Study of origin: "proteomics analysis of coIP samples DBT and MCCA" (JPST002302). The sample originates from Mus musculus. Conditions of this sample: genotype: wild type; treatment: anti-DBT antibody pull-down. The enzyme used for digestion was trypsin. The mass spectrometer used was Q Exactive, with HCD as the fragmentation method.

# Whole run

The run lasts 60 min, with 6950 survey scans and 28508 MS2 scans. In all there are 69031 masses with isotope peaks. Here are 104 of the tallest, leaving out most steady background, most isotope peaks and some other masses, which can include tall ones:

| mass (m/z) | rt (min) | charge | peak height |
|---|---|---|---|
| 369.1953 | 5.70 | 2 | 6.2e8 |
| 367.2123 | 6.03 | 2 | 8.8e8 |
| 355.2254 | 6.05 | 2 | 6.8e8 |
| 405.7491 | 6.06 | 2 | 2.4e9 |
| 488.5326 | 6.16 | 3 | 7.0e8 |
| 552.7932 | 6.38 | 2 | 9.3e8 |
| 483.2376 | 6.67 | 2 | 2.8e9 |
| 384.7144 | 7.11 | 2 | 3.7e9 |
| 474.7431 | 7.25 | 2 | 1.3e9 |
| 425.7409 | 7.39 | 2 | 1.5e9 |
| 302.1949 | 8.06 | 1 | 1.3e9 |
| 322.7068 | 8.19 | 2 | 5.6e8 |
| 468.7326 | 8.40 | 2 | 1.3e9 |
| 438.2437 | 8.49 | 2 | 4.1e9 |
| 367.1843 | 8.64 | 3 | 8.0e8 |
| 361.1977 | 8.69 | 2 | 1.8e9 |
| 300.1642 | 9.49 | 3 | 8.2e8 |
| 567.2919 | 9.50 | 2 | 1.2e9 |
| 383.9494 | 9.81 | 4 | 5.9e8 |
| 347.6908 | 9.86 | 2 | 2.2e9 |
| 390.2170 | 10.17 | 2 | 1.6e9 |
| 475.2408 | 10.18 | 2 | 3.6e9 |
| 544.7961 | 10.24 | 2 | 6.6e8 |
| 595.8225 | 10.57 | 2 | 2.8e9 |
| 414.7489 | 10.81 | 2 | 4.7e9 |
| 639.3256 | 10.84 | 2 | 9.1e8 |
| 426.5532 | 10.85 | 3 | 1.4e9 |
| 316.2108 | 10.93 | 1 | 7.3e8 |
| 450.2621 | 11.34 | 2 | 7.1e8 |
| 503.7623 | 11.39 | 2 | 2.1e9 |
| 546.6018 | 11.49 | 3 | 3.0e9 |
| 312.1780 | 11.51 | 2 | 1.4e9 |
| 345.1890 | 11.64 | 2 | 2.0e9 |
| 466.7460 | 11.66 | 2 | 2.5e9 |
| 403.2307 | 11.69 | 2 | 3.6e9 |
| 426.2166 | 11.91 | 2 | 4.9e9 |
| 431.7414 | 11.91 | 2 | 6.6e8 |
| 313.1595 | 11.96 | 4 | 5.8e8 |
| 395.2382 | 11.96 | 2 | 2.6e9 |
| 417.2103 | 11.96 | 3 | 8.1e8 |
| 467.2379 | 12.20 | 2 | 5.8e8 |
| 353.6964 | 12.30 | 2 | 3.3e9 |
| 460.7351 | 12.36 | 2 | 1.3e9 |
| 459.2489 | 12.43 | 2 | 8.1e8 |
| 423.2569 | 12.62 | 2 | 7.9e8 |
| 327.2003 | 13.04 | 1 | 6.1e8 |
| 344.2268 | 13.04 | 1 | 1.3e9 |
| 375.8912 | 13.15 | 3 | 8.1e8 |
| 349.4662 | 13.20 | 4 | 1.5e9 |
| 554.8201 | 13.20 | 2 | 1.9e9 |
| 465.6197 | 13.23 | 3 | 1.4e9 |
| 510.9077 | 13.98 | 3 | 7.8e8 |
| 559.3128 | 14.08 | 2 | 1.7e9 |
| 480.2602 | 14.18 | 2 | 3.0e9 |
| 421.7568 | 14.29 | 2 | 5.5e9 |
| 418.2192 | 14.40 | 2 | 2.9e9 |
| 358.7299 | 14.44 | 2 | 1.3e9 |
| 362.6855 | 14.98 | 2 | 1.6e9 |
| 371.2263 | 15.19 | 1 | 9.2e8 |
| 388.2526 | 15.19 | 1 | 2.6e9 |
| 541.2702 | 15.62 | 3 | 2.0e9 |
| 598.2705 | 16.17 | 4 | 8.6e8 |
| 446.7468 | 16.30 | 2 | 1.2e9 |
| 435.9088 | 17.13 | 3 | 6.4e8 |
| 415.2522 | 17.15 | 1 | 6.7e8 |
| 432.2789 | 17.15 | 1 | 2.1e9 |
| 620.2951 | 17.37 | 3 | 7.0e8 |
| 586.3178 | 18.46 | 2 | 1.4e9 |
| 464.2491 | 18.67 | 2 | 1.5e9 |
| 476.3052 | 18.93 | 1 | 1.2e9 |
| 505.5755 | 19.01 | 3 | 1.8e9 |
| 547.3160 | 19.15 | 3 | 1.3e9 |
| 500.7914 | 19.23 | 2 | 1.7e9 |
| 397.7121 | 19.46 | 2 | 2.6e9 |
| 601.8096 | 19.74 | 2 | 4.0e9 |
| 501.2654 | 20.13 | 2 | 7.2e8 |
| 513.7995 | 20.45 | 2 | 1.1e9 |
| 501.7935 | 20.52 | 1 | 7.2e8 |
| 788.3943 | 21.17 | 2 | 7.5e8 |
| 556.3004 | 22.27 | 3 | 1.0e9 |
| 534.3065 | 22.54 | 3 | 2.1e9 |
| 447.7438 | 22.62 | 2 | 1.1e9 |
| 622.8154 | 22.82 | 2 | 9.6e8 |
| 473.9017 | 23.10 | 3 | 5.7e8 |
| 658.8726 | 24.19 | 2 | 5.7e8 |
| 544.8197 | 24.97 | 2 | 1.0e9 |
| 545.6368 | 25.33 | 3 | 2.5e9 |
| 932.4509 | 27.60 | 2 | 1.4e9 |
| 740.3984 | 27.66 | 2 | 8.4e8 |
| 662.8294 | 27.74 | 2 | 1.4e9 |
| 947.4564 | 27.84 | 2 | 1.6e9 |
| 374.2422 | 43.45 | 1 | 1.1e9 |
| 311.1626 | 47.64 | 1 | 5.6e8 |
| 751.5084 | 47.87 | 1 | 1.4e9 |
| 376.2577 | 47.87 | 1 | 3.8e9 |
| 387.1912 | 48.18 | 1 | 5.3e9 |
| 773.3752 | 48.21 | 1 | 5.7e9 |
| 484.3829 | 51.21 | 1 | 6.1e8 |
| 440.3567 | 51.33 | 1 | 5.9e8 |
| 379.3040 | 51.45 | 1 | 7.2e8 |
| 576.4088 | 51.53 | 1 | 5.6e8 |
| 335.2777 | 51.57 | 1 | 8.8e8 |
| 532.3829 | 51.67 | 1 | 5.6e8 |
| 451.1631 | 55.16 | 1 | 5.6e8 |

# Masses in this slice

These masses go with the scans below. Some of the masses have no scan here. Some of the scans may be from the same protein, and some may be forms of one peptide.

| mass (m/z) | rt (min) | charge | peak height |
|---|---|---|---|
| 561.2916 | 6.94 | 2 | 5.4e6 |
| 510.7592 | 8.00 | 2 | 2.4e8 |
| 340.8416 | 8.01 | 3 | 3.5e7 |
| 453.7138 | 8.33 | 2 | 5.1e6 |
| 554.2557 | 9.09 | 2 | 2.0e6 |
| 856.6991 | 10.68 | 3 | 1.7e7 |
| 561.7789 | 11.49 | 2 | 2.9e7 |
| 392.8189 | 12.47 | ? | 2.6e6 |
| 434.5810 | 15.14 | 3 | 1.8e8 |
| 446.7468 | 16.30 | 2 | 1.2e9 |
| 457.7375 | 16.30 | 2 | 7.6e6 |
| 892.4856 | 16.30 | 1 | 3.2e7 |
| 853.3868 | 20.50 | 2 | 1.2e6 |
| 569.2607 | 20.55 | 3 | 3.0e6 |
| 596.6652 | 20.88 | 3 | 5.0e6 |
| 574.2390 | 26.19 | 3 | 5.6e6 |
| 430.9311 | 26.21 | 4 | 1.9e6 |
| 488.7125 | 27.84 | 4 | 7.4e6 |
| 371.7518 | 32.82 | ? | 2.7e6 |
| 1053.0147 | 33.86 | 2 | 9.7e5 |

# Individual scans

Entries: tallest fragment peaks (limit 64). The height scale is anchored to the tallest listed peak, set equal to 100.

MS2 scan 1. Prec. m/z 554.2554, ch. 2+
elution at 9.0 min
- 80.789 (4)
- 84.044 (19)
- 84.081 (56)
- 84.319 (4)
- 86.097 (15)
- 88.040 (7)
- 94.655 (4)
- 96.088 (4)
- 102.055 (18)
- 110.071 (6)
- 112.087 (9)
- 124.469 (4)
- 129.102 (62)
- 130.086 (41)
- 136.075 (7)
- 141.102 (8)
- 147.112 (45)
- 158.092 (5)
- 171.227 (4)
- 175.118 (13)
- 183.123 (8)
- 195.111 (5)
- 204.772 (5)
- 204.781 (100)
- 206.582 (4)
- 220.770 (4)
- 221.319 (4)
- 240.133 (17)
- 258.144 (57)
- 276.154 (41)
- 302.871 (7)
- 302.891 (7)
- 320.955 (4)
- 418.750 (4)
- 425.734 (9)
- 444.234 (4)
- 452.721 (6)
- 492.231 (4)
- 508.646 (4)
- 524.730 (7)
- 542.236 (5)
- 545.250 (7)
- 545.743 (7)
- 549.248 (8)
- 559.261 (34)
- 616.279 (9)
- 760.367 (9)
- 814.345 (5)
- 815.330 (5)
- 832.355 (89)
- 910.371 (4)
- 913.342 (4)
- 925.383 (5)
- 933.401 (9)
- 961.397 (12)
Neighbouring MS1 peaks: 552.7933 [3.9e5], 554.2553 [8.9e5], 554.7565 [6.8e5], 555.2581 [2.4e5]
Fragment annotation: 147.11 is y1 +K | 276.15 is y2 +E | 492.23 is y4 +TD | 549.25 is y5 +G | 925.38 is y8 +FND | 183.12 is b1 +(+26)-R | 444.23 is b3 +FN | 559.26 is b4 +D | 616.28 is b5 +G | 832.36 is b7 +TD | 961.40 is b8 +E | 129.10 is y1-H2O | 130.09 is y1-NH3 | 258.14 is y2-H2O | 542.24 is b4-NH3 | 814.35 is b7-H2O | 815.33 is b7-NH3 | 933.40 is a8 | 545.25 is precursor-H2O^2 | 545.74 is precursor-NH3^2 | 84.04 is imm. E-H2O | 84.08 is imm. K-NH3 | 88.04 is imm. D | 102.06 is imm. E | 112.09 is imm. R-NH3
Suggested sequence: (+26)-RFNDGTDEK
Reliability: 0.90
From: ATP synthase F(1) complex subunit alpha, mitochondrial (Atp5f1a, Q03265)

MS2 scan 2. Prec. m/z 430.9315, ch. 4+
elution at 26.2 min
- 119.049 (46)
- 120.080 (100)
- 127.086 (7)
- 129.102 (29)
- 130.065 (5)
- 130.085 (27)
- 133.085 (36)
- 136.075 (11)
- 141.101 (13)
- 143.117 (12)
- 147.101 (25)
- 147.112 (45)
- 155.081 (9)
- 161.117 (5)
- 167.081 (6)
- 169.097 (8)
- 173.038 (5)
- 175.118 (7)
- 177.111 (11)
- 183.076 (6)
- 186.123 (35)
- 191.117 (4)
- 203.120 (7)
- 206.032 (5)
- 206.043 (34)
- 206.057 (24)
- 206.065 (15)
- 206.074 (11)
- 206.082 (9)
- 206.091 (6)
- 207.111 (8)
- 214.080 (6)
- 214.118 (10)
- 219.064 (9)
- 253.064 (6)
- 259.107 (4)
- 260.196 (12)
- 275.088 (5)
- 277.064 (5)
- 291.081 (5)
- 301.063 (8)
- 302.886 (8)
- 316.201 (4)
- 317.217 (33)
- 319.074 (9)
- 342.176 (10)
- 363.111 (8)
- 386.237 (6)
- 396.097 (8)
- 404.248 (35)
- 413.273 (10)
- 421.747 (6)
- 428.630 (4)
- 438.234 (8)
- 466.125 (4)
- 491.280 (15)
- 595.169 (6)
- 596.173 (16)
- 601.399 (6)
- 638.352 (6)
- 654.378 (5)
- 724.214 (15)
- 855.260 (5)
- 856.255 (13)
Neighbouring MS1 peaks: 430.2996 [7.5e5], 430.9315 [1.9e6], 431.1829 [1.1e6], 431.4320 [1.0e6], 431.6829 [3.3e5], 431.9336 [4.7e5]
Fragment annotation: 147.11 is y1 +K | 260.20 is y2 +L | 317.22 is y3 +G | 404.25 is y4 +S | 491.28 is y5 +S | 638.35 is y6 +F | 214.12 is b2 +NV | 342.18 is b3 +Q | 595.17 is b5 +AE(fe) | 724.21 is b6 +E | 129.10 is y1-H2O | 130.09 is y1-NH3 | 386.24 is y4-H2O | 186.12 is a2 | 120.08 is imm. F
Suggested sequence: NVQAEEMVEFSSGLK + an iron(III) ion in place of three protons (+52.911 Da) (site open)
Reliability: 0.90
From: ATP synthase F(1) complex subunit alpha, mitochondrial (Atp5f1a, Q03265)

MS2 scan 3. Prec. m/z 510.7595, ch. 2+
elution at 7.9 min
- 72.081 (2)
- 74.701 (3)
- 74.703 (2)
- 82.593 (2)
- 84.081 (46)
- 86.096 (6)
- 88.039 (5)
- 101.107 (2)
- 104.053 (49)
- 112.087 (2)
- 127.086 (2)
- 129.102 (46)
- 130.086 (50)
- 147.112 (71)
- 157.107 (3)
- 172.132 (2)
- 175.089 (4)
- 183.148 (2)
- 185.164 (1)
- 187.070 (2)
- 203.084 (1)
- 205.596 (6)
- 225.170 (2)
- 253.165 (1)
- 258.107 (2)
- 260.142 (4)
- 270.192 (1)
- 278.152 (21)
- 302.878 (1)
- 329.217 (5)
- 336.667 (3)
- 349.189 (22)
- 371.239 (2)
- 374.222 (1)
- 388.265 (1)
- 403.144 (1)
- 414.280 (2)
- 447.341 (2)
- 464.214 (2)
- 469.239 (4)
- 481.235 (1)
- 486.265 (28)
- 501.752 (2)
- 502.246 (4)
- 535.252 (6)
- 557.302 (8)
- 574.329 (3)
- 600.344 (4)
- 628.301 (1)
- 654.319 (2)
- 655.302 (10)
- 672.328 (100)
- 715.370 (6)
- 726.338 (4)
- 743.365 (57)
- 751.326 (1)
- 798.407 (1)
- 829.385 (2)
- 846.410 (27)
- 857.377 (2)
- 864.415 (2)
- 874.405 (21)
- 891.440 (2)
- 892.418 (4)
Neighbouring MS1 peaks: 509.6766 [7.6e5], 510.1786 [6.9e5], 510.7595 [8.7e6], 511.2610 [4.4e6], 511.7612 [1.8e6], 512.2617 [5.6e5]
Fragment annotation: 147.11 is y1 +K | 278.15 is y2 +M | 349.19 is y3 +A | 464.21 is y4 +D | 535.25 is y5 +A | 751.33 is y7 +TD | 864.42 is y8 +L | 270.19 is b2 +RL | 371.24 is b3 +T | 486.27 is b4 +D | 557.30 is b5 +A | 672.33 is b6 +D | 336.67 is b6^2 | 743.37 is b7 +A | 874.41 is b8 +M | 129.10 is y1-H2O | 130.09 is y1-NH3 | 260.14 is y2-H2O | 253.17 is b2-NH3 | 469.24 is b4-NH3 | 654.32 is b6-H2O | 655.30 is b6-NH3 | 726.34 is b7-NH3 | 857.38 is b8-NH3 | 715.37 is a7 | 846.41 is a8 | 501.75 is precursor-H2O^2 | 502.25 is precursor-NH3^2 | 175.09 is internal AM-CO | 187.07 is internal DA | 203.08 is internal AM | 258.11 is internal ADA | 403.14 is internal TDAD | 84.08 is imm. K-NH3 | 86.10 is imm. L/I | 88.04 is imm. D | 101.11 is imm. K | 104.05 is imm. M | 112.09 is imm. R-NH3
Suggested sequence: RLTDADAMK
Reliability: 0.99
From: ATP synthase F(1) complex subunit alpha, mitochondrial (Atp5f1a, Q03265)

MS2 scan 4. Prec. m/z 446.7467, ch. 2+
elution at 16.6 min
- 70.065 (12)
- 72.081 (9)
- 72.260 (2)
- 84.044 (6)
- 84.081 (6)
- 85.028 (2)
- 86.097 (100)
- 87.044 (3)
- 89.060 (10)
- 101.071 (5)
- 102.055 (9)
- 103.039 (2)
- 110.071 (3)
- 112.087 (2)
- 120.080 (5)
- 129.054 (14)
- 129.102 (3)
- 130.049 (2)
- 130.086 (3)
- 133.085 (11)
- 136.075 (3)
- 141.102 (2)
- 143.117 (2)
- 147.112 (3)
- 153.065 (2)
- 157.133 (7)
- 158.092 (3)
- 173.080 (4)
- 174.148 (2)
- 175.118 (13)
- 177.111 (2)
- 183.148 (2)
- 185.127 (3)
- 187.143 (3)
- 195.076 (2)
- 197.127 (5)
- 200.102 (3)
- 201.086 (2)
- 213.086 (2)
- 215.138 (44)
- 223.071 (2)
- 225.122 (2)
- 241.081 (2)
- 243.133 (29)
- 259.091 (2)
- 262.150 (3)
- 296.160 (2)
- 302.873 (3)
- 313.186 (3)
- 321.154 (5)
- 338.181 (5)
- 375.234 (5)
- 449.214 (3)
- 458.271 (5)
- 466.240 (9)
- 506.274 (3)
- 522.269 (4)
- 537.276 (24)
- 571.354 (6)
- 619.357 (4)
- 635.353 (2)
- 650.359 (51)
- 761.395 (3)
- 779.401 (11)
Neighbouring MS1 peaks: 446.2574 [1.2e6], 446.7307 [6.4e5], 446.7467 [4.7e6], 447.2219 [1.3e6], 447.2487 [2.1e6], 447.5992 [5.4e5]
Fragment annotation: 175.12 is y1 +R | 338.18 is y2 +Y | 466.24 is y3 +Q | 537.28 is y4 +A | 650.36 is y5 +L | 779.40 is y6 +E | 243.13 is b2 +LE | 158.09 is y1-NH3 | 321.15 is y2-NH3 | 449.21 is y3-NH3 | 761.40 is y6-H2O | 225.12 is b2-H2O | 215.14 is a2 | 157.13 is internal LA-CO | 185.13 is internal LA | 200.10 is internal AQ | 313.19 is internal LAQ | 84.04 is imm. E-H2O | 86.10 is imm. L/I | 101.07 is imm. Q | 102.06 is imm. E | 112.09 is imm. R-NH3 | 136.08 is imm. Y
Suggested sequence: LELAQYR
Reliability: 0.99
From: ATP synthase F(1) complex subunit alpha, mitochondrial (Atp5f1a, Q03265)

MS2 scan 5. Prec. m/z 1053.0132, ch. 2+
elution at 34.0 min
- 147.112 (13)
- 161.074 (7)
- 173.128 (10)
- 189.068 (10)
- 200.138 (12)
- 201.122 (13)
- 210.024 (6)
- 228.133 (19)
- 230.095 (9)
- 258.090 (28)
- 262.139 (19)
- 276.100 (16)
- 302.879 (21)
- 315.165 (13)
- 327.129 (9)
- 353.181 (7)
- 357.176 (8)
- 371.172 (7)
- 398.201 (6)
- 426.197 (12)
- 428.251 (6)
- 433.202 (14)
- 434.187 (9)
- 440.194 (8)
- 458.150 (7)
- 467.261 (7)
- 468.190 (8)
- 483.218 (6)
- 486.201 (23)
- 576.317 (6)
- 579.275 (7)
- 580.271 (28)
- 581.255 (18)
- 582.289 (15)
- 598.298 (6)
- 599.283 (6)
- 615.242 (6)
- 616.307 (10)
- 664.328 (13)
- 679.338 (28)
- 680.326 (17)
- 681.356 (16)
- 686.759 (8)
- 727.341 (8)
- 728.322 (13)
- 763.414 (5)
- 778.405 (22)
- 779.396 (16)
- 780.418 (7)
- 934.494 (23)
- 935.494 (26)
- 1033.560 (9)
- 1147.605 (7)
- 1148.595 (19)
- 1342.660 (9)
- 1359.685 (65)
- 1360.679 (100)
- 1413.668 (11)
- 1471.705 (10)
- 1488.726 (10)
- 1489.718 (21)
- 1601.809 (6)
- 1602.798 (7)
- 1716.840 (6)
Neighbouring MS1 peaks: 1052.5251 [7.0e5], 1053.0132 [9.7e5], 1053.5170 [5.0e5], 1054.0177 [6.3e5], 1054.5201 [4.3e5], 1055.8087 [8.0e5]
Fragment annotation: 147.11 is y1 +K | 262.14 is y2 +D | 433.20 is y4 +GN | 580.27 is y5 +F | 679.34 is y6 +V | 778.41 is y7 +V | 934.49 is y9 +GV | 1033.56 is y10 +V | 1148.60 is y11 +N(deam) | 1360.68 is y13 +PD | 1489.72 is y14 +E | 1602.80 is y15 +L | 1716.84 is y16 +N | 189.07 is b2 +GM | 276.10 is b3 +S | 616.31 is b6 +LNL | 1342.66 is y13-H2O | 1471.71 is y14-H2O | 258.09 is b3-H2O | 371.17 is b4-H2O | 486.20 is b5-NH3 | 598.30 is b6-H2O | 599.28 is b6-NH3 | 727.34 is b7-H2O | 728.32 is b7-NH3 | 161.07 is a2 | 173.13 is internal SL-CO | 200.14 is internal LN-CO | 201.12 is internal SL | 228.13 is internal LN | 315.17 is internal SLN | 357.18 is internal NLE | 428.25 is internal SLNL | 935.49 is y9 iso1
Suggested sequence: GMSLNLEPDN(deam)VGVVVFGNDK
Reliability: 0.90
From: ATP synthase F(1) complex subunit alpha, mitochondrial (Atp5f1a, Q03265)

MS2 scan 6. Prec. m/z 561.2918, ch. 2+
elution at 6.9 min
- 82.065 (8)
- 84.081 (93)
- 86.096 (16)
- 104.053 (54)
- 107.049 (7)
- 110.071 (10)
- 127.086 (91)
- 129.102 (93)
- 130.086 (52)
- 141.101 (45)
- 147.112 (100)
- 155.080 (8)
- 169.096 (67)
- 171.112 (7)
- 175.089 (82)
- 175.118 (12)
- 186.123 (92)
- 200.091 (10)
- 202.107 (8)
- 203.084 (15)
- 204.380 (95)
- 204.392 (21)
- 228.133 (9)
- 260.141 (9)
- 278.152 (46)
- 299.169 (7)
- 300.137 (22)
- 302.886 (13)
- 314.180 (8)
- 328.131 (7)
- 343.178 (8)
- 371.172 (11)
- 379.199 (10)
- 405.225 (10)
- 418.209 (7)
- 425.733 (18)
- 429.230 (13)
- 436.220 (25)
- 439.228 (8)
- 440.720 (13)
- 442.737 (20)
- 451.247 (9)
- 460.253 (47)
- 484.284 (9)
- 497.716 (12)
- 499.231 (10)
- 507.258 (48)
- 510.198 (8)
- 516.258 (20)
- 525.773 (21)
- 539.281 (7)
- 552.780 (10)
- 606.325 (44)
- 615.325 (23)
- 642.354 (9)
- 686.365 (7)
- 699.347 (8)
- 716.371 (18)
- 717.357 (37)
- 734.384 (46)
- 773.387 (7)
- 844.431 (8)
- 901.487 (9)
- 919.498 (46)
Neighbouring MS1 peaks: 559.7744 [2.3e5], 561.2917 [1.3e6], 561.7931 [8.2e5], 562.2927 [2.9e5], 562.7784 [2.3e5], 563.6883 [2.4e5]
Fragment annotation: 147.11 is y1 +K | 278.15 is y2 +M | 379.20 is y3 +T | 436.22 is y4 +G | 507.26 is y5 +A | 606.33 is y6 +V | 734.38 is y7 +Q | 919.50 is y8 +K(cam) | 460.25 is y8^2 | 525.77 is y9^2 +M | 203.08 is b2 +AM | 516.26 is b4 +K(cam)Q | 615.33 is b5 +V | 686.37 is b6 +A | 844.43 is b8 +GT | 129.10 is y1-H2O | 130.09 is y1-NH3 | 260.14 is y2-H2O | 418.21 is y4-H2O | 716.37 is y7-H2O | 717.36 is y7-NH3 | 901.49 is y8-H2O | 451.25 is y8-H2O^2 | 371.17 is b3-NH3 | 499.23 is b4-NH3 | 175.09 is a2 | 552.78 is precursor-NH3^2 | 171.11 is internal VA | 228.13 is internal QV | 299.17 is internal QVA | 314.18 is internal K(cam)Q | 484.28 is internal K(cam)QVA | 84.08 is imm. K-NH3 | 104.05 is imm. M
Suggested sequence: AMK(cam)QVAGTMK
Reliability: 0.90
From: ATP synthase F(1) complex subunit alpha, mitochondrial (Atp5f1a, Q03265)

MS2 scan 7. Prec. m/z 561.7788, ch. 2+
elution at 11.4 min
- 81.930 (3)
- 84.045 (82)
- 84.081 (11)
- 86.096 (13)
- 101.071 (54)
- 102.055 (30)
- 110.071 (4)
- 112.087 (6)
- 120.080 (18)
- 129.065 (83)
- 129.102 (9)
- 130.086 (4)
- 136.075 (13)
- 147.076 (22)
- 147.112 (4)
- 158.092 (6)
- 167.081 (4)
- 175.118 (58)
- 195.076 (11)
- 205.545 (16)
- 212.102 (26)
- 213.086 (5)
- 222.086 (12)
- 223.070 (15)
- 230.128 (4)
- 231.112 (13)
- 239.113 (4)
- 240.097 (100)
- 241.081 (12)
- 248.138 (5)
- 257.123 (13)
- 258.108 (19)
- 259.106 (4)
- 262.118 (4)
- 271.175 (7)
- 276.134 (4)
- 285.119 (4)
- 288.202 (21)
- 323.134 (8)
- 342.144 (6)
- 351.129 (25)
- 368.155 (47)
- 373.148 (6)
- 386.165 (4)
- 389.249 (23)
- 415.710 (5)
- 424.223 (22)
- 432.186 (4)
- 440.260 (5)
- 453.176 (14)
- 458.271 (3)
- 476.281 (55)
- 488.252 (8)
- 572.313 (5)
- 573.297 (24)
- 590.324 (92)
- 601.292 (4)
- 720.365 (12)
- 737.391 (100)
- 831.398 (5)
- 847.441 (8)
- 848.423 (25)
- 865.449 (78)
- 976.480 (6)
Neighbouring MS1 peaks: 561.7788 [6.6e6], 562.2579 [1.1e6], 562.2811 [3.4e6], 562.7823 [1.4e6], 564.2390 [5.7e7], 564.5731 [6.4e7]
Fragment annotation: 175.12 is y1 +R | 288.20 is y2 +I | 389.25 is y3 +T | 476.28 is y4 +S | 590.32 is y5 +N | 737.39 is y6 +F | 865.45 is y7 +Q | 258.11 is b2 +EQ | 386.17 is b3 +Q | 158.09 is y1-NH3 | 271.18 is y2-NH3 | 458.27 is y4-H2O | 230.13 is y4-NH3^2 | 572.31 is y5-H2O | 573.30 is y5-NH3 | 720.37 is y6-NH3 | 847.44 is y7-H2O | 848.42 is y7-NH3 | 424.22 is y7-H2O^2 | 976.48 is y8-NH3 | 488.25 is y8-H2O^2 | 240.10 is b2-H2O | 241.08 is b2-NH3 | 368.16 is b3-H2O | 102.06 is a1 | 248.14 is internal QF-CO | 257.12 is internal QQ | 262.12 is internal FN | 276.13 is internal QF | 84.05 is imm. E-H2O | 86.10 is imm. L/I | 101.07 is imm. Q | 112.09 is imm. R-NH3 | 120.08 is imm. F
Suggested sequence: EQQFNSTIR
Reliability: 0.99

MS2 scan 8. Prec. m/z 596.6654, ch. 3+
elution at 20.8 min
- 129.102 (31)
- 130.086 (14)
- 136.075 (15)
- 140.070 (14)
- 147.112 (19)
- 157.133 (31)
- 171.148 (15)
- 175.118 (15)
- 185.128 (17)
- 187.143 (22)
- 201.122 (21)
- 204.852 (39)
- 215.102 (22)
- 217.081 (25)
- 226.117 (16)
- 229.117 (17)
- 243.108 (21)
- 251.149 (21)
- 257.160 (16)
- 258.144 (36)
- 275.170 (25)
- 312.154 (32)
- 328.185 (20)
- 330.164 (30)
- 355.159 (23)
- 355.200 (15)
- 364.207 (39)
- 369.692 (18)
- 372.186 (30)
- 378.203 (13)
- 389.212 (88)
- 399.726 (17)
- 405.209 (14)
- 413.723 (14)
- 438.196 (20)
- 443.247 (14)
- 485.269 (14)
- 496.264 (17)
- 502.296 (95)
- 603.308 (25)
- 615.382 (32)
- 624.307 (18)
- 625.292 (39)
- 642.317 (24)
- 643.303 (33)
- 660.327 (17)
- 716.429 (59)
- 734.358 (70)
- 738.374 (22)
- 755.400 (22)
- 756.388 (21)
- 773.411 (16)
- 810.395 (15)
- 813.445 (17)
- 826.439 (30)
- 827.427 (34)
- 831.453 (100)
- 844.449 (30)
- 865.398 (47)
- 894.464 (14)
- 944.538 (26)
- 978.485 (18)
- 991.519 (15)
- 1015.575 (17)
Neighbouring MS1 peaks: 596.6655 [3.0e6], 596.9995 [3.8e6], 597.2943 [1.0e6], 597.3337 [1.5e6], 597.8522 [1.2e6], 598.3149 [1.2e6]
Fragment annotation: 147.11 is y1 +K | 275.17 is y2 +Q | 389.21 is y3 +N | 502.30 is y4 +I | 615.38 is y5 +I | 716.43 is y6 +T | 831.45 is y7 +D | 944.54 is y8 +I | 1015.58 is y9 +A | 660.33 is b6 | 773.41 is b7 +I | 844.45 is b8 +A | 129.10 is y1-H2O | 130.09 is y1-NH3 | 257.16 is y2-H2O | 258.14 is y2-NH3 | 372.19 is y3-NH3 | 485.27 is y4-NH3 | 813.45 is y7-H2O | 642.32 is b6-H2O | 643.30 is b6-NH3 | 755.40 is b7-H2O | 756.39 is b7-NH3 | 378.20 is b7-H2O^2 | 826.44 is b8-H2O | 827.43 is b8-NH3 | 413.72 is b8-H2O^2 | 157.13 is internal IA-CO | 185.13 is internal IA | 201.12 is internal SI | 217.08 is internal DT | 229.12 is internal ID | 243.11 is internal NQ | 312.15 is internal IDT-H2O | 330.16 is internal IDT | 443.25 is internal IDTI
Suggested sequence: QTGK(cam)TSIAIDTIINQK
Reliability: 0.70
Next best: other (0.30)
From: ATP synthase F(1) complex subunit alpha, mitochondrial (Atp5f1a, Q03265), if the peptide is right

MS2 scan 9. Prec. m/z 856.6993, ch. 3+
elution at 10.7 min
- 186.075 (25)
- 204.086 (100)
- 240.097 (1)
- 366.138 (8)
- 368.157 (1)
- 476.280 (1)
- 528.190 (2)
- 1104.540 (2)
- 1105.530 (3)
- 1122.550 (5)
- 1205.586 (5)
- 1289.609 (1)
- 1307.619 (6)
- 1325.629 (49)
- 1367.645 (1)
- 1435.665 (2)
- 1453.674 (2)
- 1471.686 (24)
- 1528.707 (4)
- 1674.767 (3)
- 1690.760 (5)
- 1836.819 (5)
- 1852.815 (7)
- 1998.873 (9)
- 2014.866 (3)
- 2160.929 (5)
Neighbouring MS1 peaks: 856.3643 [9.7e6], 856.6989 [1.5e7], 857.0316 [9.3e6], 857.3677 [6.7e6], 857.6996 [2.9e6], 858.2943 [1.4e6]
Fragment annotation: none
Suggested sequence: unidentified

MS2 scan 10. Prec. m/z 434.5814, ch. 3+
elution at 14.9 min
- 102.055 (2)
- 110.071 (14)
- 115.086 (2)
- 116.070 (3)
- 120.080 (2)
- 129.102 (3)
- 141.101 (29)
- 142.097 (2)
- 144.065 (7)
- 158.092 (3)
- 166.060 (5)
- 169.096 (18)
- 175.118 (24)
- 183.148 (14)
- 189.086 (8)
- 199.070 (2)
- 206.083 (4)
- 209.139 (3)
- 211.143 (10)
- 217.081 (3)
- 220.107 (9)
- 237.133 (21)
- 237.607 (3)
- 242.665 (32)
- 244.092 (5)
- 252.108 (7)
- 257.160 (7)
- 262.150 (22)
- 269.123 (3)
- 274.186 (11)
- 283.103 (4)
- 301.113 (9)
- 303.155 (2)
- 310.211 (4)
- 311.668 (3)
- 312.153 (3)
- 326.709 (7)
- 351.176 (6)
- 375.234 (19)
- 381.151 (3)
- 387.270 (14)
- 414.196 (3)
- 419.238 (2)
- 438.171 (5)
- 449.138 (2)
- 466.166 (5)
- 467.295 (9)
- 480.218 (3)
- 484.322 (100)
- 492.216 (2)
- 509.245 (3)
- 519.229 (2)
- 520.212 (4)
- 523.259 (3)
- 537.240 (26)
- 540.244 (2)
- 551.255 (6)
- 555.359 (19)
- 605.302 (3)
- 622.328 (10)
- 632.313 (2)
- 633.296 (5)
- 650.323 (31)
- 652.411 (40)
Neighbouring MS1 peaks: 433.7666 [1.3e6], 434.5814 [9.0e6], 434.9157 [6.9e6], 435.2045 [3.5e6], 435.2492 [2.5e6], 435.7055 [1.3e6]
Fragment annotation: none
Suggested sequence: unidentified

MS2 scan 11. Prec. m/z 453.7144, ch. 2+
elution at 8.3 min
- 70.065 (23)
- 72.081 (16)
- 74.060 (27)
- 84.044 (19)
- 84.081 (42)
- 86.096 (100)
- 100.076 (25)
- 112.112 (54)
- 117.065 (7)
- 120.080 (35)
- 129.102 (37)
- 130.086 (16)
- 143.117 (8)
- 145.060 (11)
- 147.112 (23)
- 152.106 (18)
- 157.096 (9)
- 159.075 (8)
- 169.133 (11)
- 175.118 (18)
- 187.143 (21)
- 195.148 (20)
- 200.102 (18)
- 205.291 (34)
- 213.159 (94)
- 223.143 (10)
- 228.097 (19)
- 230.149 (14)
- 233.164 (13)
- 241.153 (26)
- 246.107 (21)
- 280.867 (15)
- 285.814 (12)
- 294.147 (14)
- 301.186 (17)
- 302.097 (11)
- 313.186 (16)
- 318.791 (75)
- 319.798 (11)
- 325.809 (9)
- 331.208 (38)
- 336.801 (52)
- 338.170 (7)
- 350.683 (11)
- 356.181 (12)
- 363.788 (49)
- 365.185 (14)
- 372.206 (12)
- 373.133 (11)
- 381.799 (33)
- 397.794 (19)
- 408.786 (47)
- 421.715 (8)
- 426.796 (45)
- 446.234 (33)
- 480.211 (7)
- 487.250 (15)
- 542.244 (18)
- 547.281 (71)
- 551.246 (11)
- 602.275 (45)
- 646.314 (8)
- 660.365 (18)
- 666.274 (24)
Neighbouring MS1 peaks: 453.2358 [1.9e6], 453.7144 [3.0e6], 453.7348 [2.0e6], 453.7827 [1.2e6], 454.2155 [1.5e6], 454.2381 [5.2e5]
Fragment annotation: 147.11 is y1 +K | 294.15 is y2 +M(ox) | 365.19 is y3 +A | 480.21 is y4 +D | 551.25 is y5 +A | 666.27 is y6 +D | 241.15 is b2 +(+26)-LT | 356.18 is b3 +D | 542.24 is b5 +AD | 129.10 is y1-H2O | 130.09 is y1-NH3 | 230.15 is y2-CH4SO | 301.19 is y3-CH4SO | 487.25 is y5-CH4SO | 602.28 is y6-CH4SO | 223.14 is b2-H2O | 338.17 is b3-H2O | 112.11 is a1 | 213.16 is a2 | 421.72 is precursor-CH4SO^2 | 302.10 is internal DAD | 373.13 is internal DADA | 74.06 is imm. T | 84.08 is imm. K-NH3 | 86.10 is imm. L/I
Suggested sequence: (+26)-LTDADAM(ox)K
Reliability: 0.75
Next best: other (0.25)
From: ATP synthase F(1) complex subunit alpha, mitochondrial (Atp5f1a, Q03265), if the peptide is right

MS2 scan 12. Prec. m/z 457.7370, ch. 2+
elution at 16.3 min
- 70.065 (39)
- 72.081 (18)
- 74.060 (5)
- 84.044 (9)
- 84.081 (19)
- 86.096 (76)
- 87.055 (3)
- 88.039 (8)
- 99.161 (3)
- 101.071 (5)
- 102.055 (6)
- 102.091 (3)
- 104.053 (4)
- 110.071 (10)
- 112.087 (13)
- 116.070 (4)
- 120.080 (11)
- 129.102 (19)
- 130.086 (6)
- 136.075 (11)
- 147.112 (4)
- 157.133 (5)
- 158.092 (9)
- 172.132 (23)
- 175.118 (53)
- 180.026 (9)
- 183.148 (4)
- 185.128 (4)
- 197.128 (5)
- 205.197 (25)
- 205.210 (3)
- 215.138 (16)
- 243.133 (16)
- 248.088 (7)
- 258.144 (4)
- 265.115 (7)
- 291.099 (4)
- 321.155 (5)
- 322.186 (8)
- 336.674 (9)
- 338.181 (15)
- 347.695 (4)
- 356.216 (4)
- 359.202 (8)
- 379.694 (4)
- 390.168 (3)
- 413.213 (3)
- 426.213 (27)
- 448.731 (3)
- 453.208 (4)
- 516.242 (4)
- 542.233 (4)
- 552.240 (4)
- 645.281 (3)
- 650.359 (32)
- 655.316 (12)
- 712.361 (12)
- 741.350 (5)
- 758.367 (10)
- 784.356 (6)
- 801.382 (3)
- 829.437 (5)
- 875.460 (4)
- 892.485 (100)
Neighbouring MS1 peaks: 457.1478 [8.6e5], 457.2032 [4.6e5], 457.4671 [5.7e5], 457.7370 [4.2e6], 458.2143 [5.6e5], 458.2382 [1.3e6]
Compared with scan 4, this peptide measures about 21.98 Da heavier. Shared peaks include scan 4's y1, y2 and y5. Moved by the same mass: that scan's b2 to 265.12, y6 to 801.38.
Fragment annotation: 175.12 is y1 +R | 338.18 is y2 +Y | 650.36 is y5 +LAQ | 801.38 is y6 +E(na) | 265.12 is b2 +LE(na) | 158.09 is y1-NH3 | 321.16 is y2-NH3 | 784.36 is y6-NH3 | 448.73 is precursor-H2O^2 | 84.04 is imm. Q-NH3 | 86.10 is imm. L/I | 101.07 is imm. Q | 112.09 is imm. R-NH3 | 136.08 is imm. Y
Suggested sequence: LELAQYR, carrying a sodium ion in place of a proton (+21.982 Da) at an undetermined site
Reliability: 0.90
From: ATP synthase F(1) complex subunit alpha, mitochondrial (Atp5f1a, Q03265)

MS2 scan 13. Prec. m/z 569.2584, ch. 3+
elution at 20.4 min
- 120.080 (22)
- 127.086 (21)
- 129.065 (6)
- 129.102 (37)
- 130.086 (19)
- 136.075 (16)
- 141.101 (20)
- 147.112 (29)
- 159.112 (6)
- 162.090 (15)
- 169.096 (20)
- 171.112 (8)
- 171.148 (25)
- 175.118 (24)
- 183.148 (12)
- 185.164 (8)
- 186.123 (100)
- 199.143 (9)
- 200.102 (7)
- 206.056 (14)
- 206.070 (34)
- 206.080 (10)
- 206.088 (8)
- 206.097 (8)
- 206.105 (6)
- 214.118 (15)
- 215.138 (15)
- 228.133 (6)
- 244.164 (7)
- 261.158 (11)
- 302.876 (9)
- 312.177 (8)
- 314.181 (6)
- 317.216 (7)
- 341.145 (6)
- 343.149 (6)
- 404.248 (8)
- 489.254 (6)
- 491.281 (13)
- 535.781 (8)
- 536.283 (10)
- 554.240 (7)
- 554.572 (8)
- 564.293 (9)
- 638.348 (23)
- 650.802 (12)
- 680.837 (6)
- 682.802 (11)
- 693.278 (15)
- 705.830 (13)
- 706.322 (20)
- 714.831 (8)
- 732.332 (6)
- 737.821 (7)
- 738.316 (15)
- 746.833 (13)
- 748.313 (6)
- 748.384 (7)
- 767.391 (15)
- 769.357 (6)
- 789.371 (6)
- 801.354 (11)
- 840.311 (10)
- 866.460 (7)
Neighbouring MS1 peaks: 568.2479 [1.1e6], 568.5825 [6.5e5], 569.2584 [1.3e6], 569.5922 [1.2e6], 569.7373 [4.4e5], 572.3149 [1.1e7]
Against scan 2, the neutral mass is about 14.94 Da lighter. Recurring here: that scan's b2, y1, y3, y4, y5 and y6.
Fragment annotation: 147.11 is y1 +K | 317.22 is y3 +GL | 159.11 is y3^2 | 404.25 is y4 +S | 491.28 is y5 +S | 638.35 is y6 +F | 767.39 is y7 +E | 866.46 is y8 +V | 682.80 is y12^2 | 746.83 is y13^2 +Q | 214.12 is b2 +NV | 693.28 is b6 | 840.31 is b7 +M(ox) | 129.10 is y1-H2O | 130.09 is y1-NH3 | 650.80 is y12-CH4SO^2 | 714.83 is y13-CH4SO^2 | 737.82 is y13-H2O^2 | 738.32 is y13-NH3^2 | 186.12 is a2 | 314.18 is a3 | 120.08 is imm. F
Suggested sequence: NVQAEEM(ox)VEFSSGLK plus a sodium ion in place of a proton (+21.982 Da), site not determined
Reliability: 0.90
From: ATP synthase F(1) complex subunit alpha, mitochondrial (Atp5f1a, Q03265)

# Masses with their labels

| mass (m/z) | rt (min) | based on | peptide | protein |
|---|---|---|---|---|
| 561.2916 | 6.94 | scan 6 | AMK(cam)QVAGTMK | Atp5f1a |
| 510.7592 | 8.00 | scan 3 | RLTDADAMK | Atp5f1a |
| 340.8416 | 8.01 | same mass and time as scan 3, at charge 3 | RLTDADAMK | Atp5f1a |
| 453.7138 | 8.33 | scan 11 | (+26)-LTDADAM(ox)K (uncertain) | Atp5f1a, if the peptide is right |
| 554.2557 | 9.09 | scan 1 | (+26)-RFNDGTDEK | Atp5f1a |
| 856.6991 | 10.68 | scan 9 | unlabelled | - |
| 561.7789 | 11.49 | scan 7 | EQQFNSTIR | - |
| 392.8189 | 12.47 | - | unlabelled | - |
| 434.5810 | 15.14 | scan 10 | unlabelled | - |
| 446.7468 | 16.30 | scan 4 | LELAQYR | Atp5f1a |
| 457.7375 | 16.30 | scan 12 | LELAQYR and a sodium ion in place of a proton (+21.982 Da), position not fixed by the fragments | Atp5f1a |
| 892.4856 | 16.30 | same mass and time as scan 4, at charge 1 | LELAQYR | Atp5f1a |
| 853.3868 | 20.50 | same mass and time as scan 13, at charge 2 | NVQAEEM(ox)VEFSSGLK plus a sodium ion in place of a proton (+21.982 Da), site not determined | Atp5f1a |
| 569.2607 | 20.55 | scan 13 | NVQAEEM(ox)VEFSSGLK with a sodium ion in place of a proton (+21.982 Da) (unlocalised) | Atp5f1a |
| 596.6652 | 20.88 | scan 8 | QTGK(cam)TSIAIDTIINQK (uncertain) | Atp5f1a, if the peptide is right |
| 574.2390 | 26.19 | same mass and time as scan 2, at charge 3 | NVQAEEMVEFSSGLK plus an iron(III) ion in place of three protons (+52.911 Da), site not determined | Atp5f1a |
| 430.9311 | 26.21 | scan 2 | NVQAEEMVEFSSGLK with an iron(III) ion in place of three protons (+52.911 Da) (unlocalised) | Atp5f1a |
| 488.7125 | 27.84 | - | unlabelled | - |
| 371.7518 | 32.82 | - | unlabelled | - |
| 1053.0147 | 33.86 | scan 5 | GMSLNLEPDN(deam)VGVVVFGNDK | Atp5f1a |

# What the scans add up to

- Scans 1, 2, 3, 4, 5, 6, 12 and 13: 6 peptides of ATP synthase F(1) complex subunit alpha, mitochondrial (Atp5f1a, Q03265). These scans cover residues 89-123, 231-239, 262-270 and 425-441 of its 553 residues. Scans 8 and 11 may belong here too.